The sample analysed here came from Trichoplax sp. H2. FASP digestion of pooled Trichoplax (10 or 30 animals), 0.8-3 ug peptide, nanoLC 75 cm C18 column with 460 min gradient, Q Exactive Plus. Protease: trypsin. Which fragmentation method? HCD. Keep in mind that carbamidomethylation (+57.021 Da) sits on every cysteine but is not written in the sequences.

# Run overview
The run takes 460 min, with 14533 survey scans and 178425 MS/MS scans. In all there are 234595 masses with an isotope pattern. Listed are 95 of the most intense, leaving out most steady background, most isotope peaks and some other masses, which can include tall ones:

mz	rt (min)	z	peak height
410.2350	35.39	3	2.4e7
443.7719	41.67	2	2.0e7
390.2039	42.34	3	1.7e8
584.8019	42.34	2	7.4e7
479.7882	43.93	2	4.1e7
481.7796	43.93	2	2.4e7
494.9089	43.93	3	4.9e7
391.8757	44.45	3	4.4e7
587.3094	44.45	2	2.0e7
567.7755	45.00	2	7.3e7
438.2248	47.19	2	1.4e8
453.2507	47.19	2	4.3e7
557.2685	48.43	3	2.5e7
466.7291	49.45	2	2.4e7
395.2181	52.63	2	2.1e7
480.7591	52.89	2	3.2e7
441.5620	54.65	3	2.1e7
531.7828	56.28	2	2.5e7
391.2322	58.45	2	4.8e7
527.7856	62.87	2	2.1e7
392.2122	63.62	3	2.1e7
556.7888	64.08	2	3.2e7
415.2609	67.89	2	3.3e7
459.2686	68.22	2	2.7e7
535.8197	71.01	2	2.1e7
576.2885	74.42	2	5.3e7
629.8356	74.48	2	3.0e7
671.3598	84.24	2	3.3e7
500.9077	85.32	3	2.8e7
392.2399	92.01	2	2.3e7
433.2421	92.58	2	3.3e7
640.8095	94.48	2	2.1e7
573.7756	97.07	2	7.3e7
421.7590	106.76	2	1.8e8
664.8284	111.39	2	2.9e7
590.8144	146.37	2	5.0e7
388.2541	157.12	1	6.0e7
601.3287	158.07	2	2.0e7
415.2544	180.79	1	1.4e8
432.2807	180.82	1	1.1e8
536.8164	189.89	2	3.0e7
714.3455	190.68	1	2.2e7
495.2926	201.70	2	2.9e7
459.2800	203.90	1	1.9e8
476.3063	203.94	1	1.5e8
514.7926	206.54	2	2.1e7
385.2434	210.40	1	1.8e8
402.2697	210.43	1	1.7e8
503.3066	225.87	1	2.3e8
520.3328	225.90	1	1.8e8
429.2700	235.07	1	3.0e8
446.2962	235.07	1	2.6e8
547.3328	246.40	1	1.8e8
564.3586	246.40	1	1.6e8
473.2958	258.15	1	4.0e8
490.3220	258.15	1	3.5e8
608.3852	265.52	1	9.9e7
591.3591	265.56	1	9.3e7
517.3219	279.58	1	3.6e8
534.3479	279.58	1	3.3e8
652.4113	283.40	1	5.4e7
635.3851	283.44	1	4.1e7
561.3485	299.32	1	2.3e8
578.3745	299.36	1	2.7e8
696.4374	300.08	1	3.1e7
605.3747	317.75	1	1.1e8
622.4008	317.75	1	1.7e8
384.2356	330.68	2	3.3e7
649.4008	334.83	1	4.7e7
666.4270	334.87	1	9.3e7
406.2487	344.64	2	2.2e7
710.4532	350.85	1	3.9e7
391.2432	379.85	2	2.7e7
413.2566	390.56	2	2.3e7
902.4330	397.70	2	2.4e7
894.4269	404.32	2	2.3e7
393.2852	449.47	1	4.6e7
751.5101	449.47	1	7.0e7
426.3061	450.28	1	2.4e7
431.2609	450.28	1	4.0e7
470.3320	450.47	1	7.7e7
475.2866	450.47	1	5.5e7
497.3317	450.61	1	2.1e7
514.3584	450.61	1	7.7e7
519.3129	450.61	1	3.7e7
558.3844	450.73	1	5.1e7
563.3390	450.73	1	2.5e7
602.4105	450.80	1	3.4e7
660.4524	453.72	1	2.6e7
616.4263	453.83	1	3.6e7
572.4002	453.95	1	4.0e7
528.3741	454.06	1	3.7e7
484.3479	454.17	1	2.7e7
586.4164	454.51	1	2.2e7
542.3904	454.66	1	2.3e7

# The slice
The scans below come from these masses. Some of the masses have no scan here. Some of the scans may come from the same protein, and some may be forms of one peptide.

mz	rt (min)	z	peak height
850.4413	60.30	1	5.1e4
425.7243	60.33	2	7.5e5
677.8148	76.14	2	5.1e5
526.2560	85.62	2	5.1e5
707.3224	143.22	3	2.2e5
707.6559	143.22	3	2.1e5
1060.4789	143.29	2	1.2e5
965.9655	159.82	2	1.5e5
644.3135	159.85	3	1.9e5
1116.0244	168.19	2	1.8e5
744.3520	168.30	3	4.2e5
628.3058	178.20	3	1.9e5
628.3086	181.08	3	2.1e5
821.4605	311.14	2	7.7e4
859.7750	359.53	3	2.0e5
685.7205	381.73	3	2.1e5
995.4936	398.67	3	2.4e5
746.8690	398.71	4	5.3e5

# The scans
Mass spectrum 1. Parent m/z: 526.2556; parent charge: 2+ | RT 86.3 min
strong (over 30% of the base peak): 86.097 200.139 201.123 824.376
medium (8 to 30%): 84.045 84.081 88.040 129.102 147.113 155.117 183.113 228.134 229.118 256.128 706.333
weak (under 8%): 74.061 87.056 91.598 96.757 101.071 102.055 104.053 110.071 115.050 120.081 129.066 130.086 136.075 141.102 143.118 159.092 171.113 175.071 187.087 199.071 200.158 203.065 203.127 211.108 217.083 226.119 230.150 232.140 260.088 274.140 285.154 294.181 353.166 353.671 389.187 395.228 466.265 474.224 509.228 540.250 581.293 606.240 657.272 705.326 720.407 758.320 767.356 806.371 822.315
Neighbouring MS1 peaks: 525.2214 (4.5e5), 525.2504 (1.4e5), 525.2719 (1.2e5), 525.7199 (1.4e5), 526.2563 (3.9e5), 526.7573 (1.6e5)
Identified fragments:
y1: 147.113
y2: 294.181
y3: 395.228
y4: 466.265
y5: 581.293
y7: 767.356
y8: 824.376
b2: 228.134
b3: 285.154
y1-H2O: 129.102
y1-NH3: 130.086
y8-H2O: 806.371
b2-NH3: 211.108
a1: 87.056
a2: 200.139
int GG: 115.050
int LG-CO: 143.118
int LG: 171.113
immonium T: 74.061
immonium E-H2O: 84.045
immonium K-NH3: 84.081
immonium L/I: 86.097
immonium D: 88.040
immonium E: 102.055
immonium F: 120.081
Sequence: NLGGEDATFK
Estimated probability: 99%
From: JmjC domain-containing protein (TRIADDRAFT_63974, B3RX21, Trichoplax adhaerens)

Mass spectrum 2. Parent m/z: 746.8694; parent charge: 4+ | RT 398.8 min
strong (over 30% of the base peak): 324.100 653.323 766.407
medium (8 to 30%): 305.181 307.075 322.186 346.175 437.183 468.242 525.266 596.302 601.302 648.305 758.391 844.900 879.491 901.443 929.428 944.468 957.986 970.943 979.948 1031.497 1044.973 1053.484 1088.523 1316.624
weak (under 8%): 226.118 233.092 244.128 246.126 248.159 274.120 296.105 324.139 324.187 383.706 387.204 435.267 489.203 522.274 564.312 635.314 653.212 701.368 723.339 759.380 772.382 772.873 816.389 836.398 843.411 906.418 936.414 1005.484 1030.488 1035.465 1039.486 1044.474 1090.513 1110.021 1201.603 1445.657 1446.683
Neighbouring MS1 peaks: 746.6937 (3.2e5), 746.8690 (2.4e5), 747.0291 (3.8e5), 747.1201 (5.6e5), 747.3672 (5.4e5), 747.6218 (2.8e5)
Identified fragments:
y2: 248.159
y3: 305.181
y4: 468.242
y5: 525.266
y6: 596.302
y7: 653.323
y8: 766.407
y8^2+: 383.706
y9: 879.491
y11^2+: 564.312
b8: 906.418
b9: 1005.484
b15^2+: 836.398
b17^2+: 929.428
b18^2+: 979.948
b19^2+: 1053.484
b20^2+: 1110.021
y7-H2O: 635.314
y20-NH3^2+: 1031.497
b18-H2O^2+: 970.943
b19-H2O^2+: 1044.474
b19-NH3^2+: 1044.973
int DK: 244.128
Sequence: LDKTDADFVDVIHSDADTFLLGAGYGTK
Estimated probability: 90%
From: Lipase domain-containing protein (TRIADDRAFT_64061, B3S1S5, Trichoplax adhaerens)
Probable second peptide in the scan: YCLLGSVEDIGSWGHEFIR, charge 3, m/z 746.69; its peaks: b2 324.100, y3 435.267, b3 437.183, y5 701.368, y6 758.391, y7 944.468, y9 1088.523, y10 1201.603

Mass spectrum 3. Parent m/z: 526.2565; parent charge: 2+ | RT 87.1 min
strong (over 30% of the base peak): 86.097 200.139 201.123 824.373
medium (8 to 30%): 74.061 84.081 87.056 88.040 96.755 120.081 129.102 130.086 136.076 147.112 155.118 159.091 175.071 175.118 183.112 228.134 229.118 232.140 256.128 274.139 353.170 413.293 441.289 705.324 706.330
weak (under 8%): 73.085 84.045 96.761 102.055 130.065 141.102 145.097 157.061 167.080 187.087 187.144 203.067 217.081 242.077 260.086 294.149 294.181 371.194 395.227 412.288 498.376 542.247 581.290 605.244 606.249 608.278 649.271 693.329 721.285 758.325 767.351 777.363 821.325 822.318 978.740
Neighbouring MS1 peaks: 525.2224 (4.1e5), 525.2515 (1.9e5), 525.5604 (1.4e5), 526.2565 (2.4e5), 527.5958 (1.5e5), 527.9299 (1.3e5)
The same precursor as scan 1. The peaks in common include scan 1's b2, y1, y2, y3, y5, y7 and y8.
Identified fragments:
y1: 147.112
y2: 294.181
y3: 395.227
y5: 581.290
y7: 767.351
y8: 824.373
b2: 228.134
b8: 758.325
y1-H2O: 129.102
y1-NH3: 130.086
a1: 87.056
a2: 200.139
immonium T: 74.061
immonium E-H2O: 84.045
immonium K-NH3: 84.081
immonium L/I: 86.097
immonium D: 88.040
immonium E: 102.055
immonium F: 120.081
Sequence: NLGGEDATFK
Estimated probability: 99%
From: JmjC domain-containing protein (TRIADDRAFT_63974, B3RX21, Trichoplax adhaerens)

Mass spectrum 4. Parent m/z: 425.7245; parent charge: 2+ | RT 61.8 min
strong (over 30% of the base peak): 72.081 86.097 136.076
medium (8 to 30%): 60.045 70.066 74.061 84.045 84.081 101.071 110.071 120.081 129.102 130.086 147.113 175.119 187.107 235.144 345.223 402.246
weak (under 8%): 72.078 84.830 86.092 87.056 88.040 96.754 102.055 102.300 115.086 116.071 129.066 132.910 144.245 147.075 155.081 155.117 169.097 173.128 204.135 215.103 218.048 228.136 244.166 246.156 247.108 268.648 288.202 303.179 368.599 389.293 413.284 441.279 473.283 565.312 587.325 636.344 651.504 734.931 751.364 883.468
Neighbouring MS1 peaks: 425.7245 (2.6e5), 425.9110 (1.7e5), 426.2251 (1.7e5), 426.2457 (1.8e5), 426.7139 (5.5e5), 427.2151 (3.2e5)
Identified fragments:
y1: 175.119
y2: 246.156
y3: 345.223
y4: 473.283
y5: 636.344
y6: 751.364
b2: 215.103
a2: 187.107
immonium V: 72.081
immonium Q-NH3: 84.045
immonium D: 88.040
immonium Q: 101.071
immonium Y: 136.076
Sequence: VDYQVAR
Estimated probability: 99%
From: JmjC domain-containing protein (TRIADDRAFT_63974, B3RX21, Trichoplax adhaerens)

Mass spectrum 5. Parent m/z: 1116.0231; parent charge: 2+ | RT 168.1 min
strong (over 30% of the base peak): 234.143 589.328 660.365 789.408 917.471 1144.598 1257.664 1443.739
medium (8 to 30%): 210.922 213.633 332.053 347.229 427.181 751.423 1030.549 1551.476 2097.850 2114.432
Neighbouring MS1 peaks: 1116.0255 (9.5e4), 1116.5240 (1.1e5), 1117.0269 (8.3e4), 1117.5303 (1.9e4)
Identified fragments:
y2: 234.143
y3: 347.229
y5: 589.328
y6: 660.365
y7: 789.408
y8: 917.471
y9: 1030.549
y10: 1144.598
y11: 1257.664
y13: 1443.739
b4-H2O: 427.181
Sequence: EVDTNNDGEINIQEANQISK
Estimated probability: 99%
From: JmjC domain-containing protein (TRIADDRAFT_63974, B3RX21, Trichoplax adhaerens)

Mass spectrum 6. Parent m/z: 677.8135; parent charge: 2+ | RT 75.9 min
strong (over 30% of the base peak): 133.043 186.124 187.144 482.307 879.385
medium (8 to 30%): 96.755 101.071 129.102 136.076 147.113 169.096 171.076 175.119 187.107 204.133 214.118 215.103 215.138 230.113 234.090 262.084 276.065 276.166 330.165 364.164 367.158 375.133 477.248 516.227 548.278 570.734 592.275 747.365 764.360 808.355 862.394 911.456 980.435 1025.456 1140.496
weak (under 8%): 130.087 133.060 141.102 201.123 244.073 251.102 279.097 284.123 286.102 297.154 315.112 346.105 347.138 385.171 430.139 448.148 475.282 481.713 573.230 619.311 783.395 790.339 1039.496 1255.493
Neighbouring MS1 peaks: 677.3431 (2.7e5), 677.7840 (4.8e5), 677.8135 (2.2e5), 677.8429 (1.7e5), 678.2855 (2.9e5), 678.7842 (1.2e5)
Identified fragments:
y1: 175.119
y2: 276.166
y5: 548.278
y6: 619.311
y7: 747.365
y8: 862.394
y9: 1025.456
y10: 1140.496
b2: 215.138
b3: 330.165
b7-NH3: 790.339
a2: 187.144
int ASA: 230.113
immonium Q: 101.071
immonium Y: 136.076
Sequence: TLDYDQASANTR
Estimated probability: 99%
From: Lipase domain-containing protein (TRIADDRAFT_64061, B3S1S5, Trichoplax adhaerens)
Probable second peptide in the scan: VDCTAESDLCGK, charge 2, m/z 677.78; its peaks: y1 147.113, y2 204.133, b2 215.103, y3 364.164, b3 375.133, y4 477.248, y5 592.275, y8 879.385, y9 980.435, y11 1255.493

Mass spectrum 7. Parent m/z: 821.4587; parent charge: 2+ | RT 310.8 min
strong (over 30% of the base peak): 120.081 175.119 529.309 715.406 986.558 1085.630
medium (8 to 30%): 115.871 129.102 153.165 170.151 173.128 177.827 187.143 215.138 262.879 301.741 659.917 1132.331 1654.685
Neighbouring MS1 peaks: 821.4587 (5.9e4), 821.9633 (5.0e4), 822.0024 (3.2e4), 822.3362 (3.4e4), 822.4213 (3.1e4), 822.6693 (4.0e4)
Identified fragments:
y1: 175.119
y5: 529.309
y7: 715.406
y10: 986.558
y11: 1085.630
b2: 215.138
a2: 187.143
Sequence: TLNDLVASISVPISGR
Estimated probability: 90%
From: JmjC domain-containing protein (TRIADDRAFT_63974, B3RX21, Trichoplax adhaerens)

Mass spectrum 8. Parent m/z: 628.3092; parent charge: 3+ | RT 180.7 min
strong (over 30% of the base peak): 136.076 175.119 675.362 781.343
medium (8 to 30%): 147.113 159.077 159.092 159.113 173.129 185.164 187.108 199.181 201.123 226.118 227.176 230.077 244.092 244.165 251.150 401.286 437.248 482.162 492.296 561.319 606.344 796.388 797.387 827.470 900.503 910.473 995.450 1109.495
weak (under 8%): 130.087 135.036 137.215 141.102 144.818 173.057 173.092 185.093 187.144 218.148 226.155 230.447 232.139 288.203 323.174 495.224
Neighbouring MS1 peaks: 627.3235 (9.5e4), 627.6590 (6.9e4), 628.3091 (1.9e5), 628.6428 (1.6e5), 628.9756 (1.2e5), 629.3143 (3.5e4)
Identified fragments:
y1: 175.119
y2: 288.203
y3: 401.286
y4: 561.319
y5: 675.362
b2: 187.108
b4: 437.248
b7: 781.343
b9: 995.450
b10: 1109.495
a2: 159.113
int LI-CO: 199.181
int LI: 227.176
int ND: 230.077
int LH: 251.150
int HNDD: 482.162
Sequence: SVLHNDDVDNVNCLIR
Estimated probability: 99%
From: JmjC domain-containing protein (TRIADDRAFT_63974, B3RX21, Trichoplax adhaerens)

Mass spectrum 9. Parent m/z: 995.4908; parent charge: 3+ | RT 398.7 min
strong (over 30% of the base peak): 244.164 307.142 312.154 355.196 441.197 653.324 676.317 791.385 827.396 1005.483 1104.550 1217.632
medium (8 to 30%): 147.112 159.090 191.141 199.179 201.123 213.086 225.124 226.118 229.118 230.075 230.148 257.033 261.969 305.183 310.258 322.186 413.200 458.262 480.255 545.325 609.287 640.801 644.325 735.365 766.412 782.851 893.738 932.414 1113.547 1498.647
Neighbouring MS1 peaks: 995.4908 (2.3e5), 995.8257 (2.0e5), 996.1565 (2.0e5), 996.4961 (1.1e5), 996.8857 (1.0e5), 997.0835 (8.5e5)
Same neutral mass as scan 2, in a different charge state and at about the same time. Shared peaks include that scan's b9, y3, y7 and y8.
Identified fragments:
y1: 147.112
y3: 305.183
y7: 653.324
y8: 766.412
y21^2+: 1113.547
b2: 229.118
b4: 458.262
b6: 644.325
b9: 1005.483
b13^2+: 735.365
y2-H2O: 230.148
y21-H2O^2+: 1104.550
b15-H2O^2+: 827.396
a2: 201.123
Sequence: LDKTDADFVDVIHSDADTFLLGAGYGTK
Estimated probability: 90%
From: Lipase domain-containing protein (TRIADDRAFT_64061, B3S1S5, Trichoplax adhaerens)
Probable second peptide in the scan: DPVEPAPTSTIDGASSGALLVDVFAEAEPK, charge 3, m/z 995.16; its peaks: b2 213.086, y2 244.164, b3 312.154, b4 441.197, b6 609.287, y11 1217.632

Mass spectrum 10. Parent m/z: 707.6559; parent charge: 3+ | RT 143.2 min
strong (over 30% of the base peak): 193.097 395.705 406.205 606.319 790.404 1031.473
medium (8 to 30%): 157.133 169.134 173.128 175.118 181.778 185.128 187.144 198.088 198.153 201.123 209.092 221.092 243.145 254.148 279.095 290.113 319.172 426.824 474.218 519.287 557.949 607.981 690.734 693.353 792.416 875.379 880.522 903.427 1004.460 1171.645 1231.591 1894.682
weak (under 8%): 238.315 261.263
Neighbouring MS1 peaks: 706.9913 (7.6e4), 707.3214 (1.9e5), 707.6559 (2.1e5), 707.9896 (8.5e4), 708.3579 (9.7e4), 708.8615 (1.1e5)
Identified fragments:
y1: 175.118
y3: 319.172
y4: 406.205
y5: 519.287
y6: 606.319
y7: 693.353
y8: 790.404
y8^2+: 395.705
b2: 221.092
b3-H2O: 290.113
a2: 193.097
int SI-CO: 173.128
int SI: 201.123
int DY: 279.095
Sequence: GYSSSQTLDYNNPSSISGSR via the M+1 peak
Estimated probability: 90%
From: Lipase domain-containing protein (TRIADDRAFT_64061, B3S1S5, Trichoplax adhaerens)

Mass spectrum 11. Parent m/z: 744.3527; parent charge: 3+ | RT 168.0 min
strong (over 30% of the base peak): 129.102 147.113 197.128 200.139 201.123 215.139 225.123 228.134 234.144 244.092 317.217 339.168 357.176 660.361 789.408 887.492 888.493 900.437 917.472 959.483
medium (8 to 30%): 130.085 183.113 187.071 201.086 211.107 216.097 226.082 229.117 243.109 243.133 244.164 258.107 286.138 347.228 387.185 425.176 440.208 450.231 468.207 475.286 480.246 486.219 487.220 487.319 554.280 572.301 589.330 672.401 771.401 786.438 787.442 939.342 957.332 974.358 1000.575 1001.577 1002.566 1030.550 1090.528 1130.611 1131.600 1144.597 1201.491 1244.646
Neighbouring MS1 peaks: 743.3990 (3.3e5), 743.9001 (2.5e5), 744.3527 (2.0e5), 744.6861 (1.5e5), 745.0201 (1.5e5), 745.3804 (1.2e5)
Same neutral mass as scan 5, in a different charge state and at about the same time. Shared peaks include scan 5's y2, y3, y5, y6, y7, y8, y9 and y10.
Identified fragments:
y1: 147.113
y2: 234.144
y3: 347.228
y4: 475.286
y5: 589.330
y6: 660.361
y7: 789.408
y8: 917.472
y9: 1030.550
y10: 1144.597
b2: 229.117
b9: 974.358
b11: 1201.491
y1-H2O: 129.102
y1-NH3: 130.085
y5-NH3: 572.301
y7-H2O: 771.401
y8-NH3: 900.437
y8-H2O^2+: 450.231
b2-H2O: 211.107
b9-NH3: 957.332
a2: 201.123
Sequence: EVDTNNDGEINIQEANQISK
Estimated probability: 99%
From: JmjC domain-containing protein (TRIADDRAFT_63974, B3RX21, Trichoplax adhaerens)
Probable second peptide in the scan: ELNEITNNAGLAVK, charge 2, m/z 743.40; its peaks: b2 243.133, y3 317.217, b3 357.176, b4 486.219, y5 487.319, y7 672.401, y9 887.492, y10 1000.575

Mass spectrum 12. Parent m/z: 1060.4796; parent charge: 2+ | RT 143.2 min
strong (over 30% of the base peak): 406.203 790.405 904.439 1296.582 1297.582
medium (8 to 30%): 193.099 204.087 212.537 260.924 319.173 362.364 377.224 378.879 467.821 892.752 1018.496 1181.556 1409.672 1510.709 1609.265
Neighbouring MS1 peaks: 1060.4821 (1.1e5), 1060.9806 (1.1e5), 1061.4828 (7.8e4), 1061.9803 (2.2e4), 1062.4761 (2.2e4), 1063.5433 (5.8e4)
Identified fragments:
y3: 319.173
y4: 406.203
y8: 790.405
y9: 904.439
y10: 1018.496
y11: 1181.556
y12: 1296.582
y13: 1409.672
y14: 1510.709
a2: 193.099
y12 13C: 1297.582
Sequence: GYSSSQTLDYNNPSSISGSR
Estimated probability: 90%
From: Lipase domain-containing protein (TRIADDRAFT_64061, B3S1S5, Trichoplax adhaerens)

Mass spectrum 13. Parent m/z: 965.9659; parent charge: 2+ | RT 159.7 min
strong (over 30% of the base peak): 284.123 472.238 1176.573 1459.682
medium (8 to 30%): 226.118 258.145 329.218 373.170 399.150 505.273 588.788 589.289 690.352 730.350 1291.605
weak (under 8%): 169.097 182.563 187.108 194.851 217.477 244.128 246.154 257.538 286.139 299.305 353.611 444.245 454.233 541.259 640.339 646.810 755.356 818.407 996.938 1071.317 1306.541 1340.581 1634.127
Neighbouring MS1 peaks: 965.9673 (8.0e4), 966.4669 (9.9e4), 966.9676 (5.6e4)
Identified fragments:
y2: 246.154
y5: 505.273
y7: 690.352
y8: 818.407
y11: 1176.573
y11^2+: 588.788
y12: 1291.605
y14: 1459.682
y14^2+: 730.350
b2: 187.108
b3: 244.128
b5: 472.238
b7: 640.339
b8: 755.356
b2-H2O: 169.097
b3-H2O: 226.118
b5-H2O: 454.233
a5: 444.245
int SGL: 258.145
int DPA: 284.123
int GLD: 286.139
int SGLD: 373.170
int DPAD: 399.150
y11^2+ 13C: 589.289
Sequence: VSGLDPADPNFQGQSTAAR
Estimated probability: 99%
From: Lipase domain-containing protein (TRIADDRAFT_64061, B3S1S5, Trichoplax adhaerens)

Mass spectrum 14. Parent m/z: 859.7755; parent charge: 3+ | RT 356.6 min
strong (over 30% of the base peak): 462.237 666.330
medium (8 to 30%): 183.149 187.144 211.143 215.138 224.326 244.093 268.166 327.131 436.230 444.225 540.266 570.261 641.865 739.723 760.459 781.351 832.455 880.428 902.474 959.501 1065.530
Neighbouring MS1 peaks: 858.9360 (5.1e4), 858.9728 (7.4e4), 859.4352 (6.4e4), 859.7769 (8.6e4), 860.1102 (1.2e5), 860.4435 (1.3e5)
Identified fragments:
y4: 462.237
y6: 666.330
y7: 781.351
y8: 880.428
y10^2+: 540.266
b4: 436.230
b9: 902.474
b10: 959.501
b13^2+: 641.865
y4-H2O: 444.225
int PL-CO: 183.149
int PL: 211.143
int PLG: 268.166
Sequence: GHLQPLGQAGPLIESAQVDGFPSMK
Estimated probability: 90%
From: JmjC domain-containing protein (TRIADDRAFT_63974, B3RX21, Trichoplax adhaerens)

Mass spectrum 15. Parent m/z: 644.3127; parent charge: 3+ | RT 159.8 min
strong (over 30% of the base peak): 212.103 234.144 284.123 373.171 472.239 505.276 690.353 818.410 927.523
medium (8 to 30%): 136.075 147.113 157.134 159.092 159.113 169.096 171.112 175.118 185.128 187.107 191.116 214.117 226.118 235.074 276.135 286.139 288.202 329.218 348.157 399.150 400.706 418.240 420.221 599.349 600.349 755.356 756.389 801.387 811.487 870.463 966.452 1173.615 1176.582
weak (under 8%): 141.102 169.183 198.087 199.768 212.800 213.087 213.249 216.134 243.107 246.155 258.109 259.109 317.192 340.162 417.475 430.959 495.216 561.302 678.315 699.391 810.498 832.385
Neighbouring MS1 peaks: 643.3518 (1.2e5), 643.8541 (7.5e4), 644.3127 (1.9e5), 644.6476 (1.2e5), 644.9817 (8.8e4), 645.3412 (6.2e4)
The same neutral mass as scan 13, in a different charge state and at about the same time. Shared peaks include scan 13's b2, b5, b8, y2, y5, y7, y8 and y11.
Identified fragments:
y1: 175.118
y2: 246.155
y3: 317.192
y4: 418.240
y5: 505.276
y7: 690.353
y8: 818.410
y11: 1176.582
b2: 187.107
b5: 472.239
b8: 755.356
b10: 966.452
y8-NH3: 801.387
y8-H2O^2+: 400.706
b2-H2O: 169.096
b3-H2O: 226.118
a2: 159.113
a3: 216.134
int GL: 171.112
int PN: 212.103
int DP: 213.087
int FQ: 276.135
int DPA: 284.123
int GLD: 286.139
int SGLD: 373.171
int DPAD: 399.150
int PADPN: 495.216
Sequence: VSGLDPADPNFQGQSTAAR
Estimated probability: 99%
From: Lipase domain-containing protein (TRIADDRAFT_64061, B3S1S5, Trichoplax adhaerens)

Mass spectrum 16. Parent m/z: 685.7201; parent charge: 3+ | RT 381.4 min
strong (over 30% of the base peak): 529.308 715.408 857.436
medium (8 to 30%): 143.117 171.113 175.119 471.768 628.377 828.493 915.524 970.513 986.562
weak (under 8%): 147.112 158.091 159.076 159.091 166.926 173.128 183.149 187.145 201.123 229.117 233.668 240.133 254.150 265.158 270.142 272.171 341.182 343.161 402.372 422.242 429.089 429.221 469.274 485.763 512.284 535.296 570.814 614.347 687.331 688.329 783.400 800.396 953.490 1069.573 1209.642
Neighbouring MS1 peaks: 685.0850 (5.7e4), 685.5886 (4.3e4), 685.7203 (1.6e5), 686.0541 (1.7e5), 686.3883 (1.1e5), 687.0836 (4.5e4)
Compared with scan 7, this peptide measures about 413.24 Da heavier. Recurring here: scan 7's y1, y5, y7 and y10.
Identified fragments:
y1: 175.119
y5: 529.308
y5^2+: 265.158
y7: 715.408
y8: 828.493
y9: 915.524
y10: 986.562
b2: 171.113
b8: 857.436
b8^2+: 429.221
b9: 970.513
b9^2+: 485.763
b10^2+: 535.296
b11^2+: 570.814
y1-NH3: 158.091
y5-NH3: 512.284
b9-NH3: 953.490
b12-H2O: 1209.642
a2: 143.117
int AS: 159.076
int SI-CO: 173.128
int SI: 201.123
int DL: 229.117
int LND: 343.161
Sequence: AVDKTLNDLVASISVPISGR
Estimated probability: 99%
From: JmjC domain-containing protein (TRIADDRAFT_63974, B3RX21, Trichoplax adhaerens)

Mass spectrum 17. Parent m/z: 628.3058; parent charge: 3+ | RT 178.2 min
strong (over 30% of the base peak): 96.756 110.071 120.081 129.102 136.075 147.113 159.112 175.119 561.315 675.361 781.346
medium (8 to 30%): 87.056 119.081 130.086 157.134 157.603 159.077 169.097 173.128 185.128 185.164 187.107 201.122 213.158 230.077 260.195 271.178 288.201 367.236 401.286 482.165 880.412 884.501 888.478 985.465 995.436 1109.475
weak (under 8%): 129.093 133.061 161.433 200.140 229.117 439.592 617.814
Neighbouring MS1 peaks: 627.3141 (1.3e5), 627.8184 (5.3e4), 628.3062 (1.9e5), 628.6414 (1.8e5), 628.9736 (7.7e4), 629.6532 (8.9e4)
The same precursor as scan 8, but 2 min earlier. Shared peaks include scan 8's b7, b9, b10, y1, y2, y3, y4 and y5.
Identified fragments:
y1: 175.119
y2: 288.201
y3: 401.286
y4: 561.315
y5: 675.361
y7: 888.478
b2: 187.107
b7: 781.346
b8: 880.412
b9: 995.436
b10: 1109.475
y2-NH3: 271.178
b2-H2O: 169.097
a2: 159.112
int VL-CO: 185.164
int VL: 213.158
int ND: 230.077
immonium N: 87.056
immonium H: 110.071
Sequence: SVLHNDDVDNVNCLIR
Estimated probability: 99%
From: JmjC domain-containing protein (TRIADDRAFT_63974, B3RX21, Trichoplax adhaerens)

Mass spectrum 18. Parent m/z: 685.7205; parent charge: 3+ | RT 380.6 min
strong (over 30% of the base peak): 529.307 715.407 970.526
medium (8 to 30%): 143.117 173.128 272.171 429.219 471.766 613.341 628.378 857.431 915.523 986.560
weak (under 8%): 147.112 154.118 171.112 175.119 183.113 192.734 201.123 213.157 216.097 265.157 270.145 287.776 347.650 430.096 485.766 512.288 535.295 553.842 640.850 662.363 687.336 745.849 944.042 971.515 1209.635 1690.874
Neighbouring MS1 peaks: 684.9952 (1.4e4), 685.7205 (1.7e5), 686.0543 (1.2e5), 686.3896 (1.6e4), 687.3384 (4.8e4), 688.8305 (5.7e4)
Same precursor as scan 16. Recurring here: scan 16's b9^2+, b10^2+, y1, y5, y5^2+, y7, y9 and y10.
Identified fragments:
y1: 175.119
y5: 529.307
y5^2+: 265.157
y7: 715.407
y9: 915.523
y10: 986.560
b2: 171.112
b8: 857.431
b8^2+: 429.219
b9: 970.526
b9^2+: 485.766
b10^2+: 535.295
b12-H2O: 1209.635
b13-NH3^2+: 662.363
a2: 143.117
int SI-CO: 173.128
int SI-H2O: 183.113
int SI: 201.123
int LV: 213.157
Sequence: AVDKTLNDLVASISVPISGR
Estimated probability: 90%
From: JmjC domain-containing protein (TRIADDRAFT_63974, B3RX21, Trichoplax adhaerens)

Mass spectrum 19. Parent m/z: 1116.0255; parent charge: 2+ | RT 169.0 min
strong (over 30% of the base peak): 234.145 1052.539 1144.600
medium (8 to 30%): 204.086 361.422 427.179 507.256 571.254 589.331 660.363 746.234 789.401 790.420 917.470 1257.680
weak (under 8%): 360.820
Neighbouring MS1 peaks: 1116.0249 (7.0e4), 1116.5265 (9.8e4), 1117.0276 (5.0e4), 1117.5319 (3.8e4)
Same neutral mass as scan 11, in a different charge state. Recurring here: that scan's y2, y5, y6, y8 and y10.
Identified fragments:
y2: 234.145
y5: 589.331
y6: 660.363
y8: 917.470
y10: 1144.600
y11: 1257.680
b4-H2O: 427.179
Sequence: EVDTNNDGEINIQEANQISK
Estimated probability: 90%
From: JmjC domain-containing protein (TRIADDRAFT_63974, B3RX21, Trichoplax adhaerens)

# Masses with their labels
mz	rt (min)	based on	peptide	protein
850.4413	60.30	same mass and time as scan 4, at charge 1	VDYQVAR	JmjC domain-containing protein (B3RX21)
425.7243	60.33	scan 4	VDYQVAR	JmjC domain-containing protein (B3RX21)
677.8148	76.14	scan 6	TLDYDQASANTR	Lipase domain-containing protein (B3S1S5)
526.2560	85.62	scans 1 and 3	NLGGEDATFK	JmjC domain-containing protein (B3RX21)
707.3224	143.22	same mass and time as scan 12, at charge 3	GYSSSQTLDYNNPSSISGSR	Lipase domain-containing protein (B3S1S5)
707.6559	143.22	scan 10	GYSSSQTLDYNNPSSISGSR via the M+1 peak	Lipase domain-containing protein (B3S1S5)
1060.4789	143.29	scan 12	GYSSSQTLDYNNPSSISGSR	Lipase domain-containing protein (B3S1S5)
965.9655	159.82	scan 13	VSGLDPADPNFQGQSTAAR	Lipase domain-containing protein (B3S1S5)
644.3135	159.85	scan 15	VSGLDPADPNFQGQSTAAR	Lipase domain-containing protein (B3S1S5)
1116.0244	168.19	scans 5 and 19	EVDTNNDGEINIQEANQISK	JmjC domain-containing protein (B3RX21)
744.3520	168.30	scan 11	EVDTNNDGEINIQEANQISK	JmjC domain-containing protein (B3RX21)
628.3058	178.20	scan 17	SVLHNDDVDNVNCLIR	JmjC domain-containing protein (B3RX21)
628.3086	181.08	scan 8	SVLHNDDVDNVNCLIR	JmjC domain-containing protein (B3RX21)
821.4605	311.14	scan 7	TLNDLVASISVPISGR	JmjC domain-containing protein (B3RX21)
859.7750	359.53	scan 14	GHLQPLGQAGPLIESAQVDGFPSMK	JmjC domain-containing protein (B3RX21)
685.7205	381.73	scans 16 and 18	AVDKTLNDLVASISVPISGR	JmjC domain-containing protein (B3RX21)
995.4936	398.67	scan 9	LDKTDADFVDVIHSDADTFLLGAGYGTK	Lipase domain-containing protein (B3S1S5)
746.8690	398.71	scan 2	LDKTDADFVDVIHSDADTFLLGAGYGTK	Lipase domain-containing protein (B3S1S5)

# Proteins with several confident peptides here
- Scans 1, 3, 4, 5, 7, 8, 11, 14, 16, 17, 18 and 19: 7 peptides of JmjC domain-containing protein (TRIADDRAFT_63974, B3RX21, Trichoplax adhaerens). These scans cover residues 23-47, 102-111, 163-178, 222-228 and 350-389 of its 416 residues.
- Scans 2, 6, 9, 10, 12, 13 and 15: 4 peptides of Lipase domain-containing protein (TRIADDRAFT_64061, B3S1S5, Trichoplax adhaerens). These scans cover residues 65-84, 133-144 and 189-235 of its 397 residues.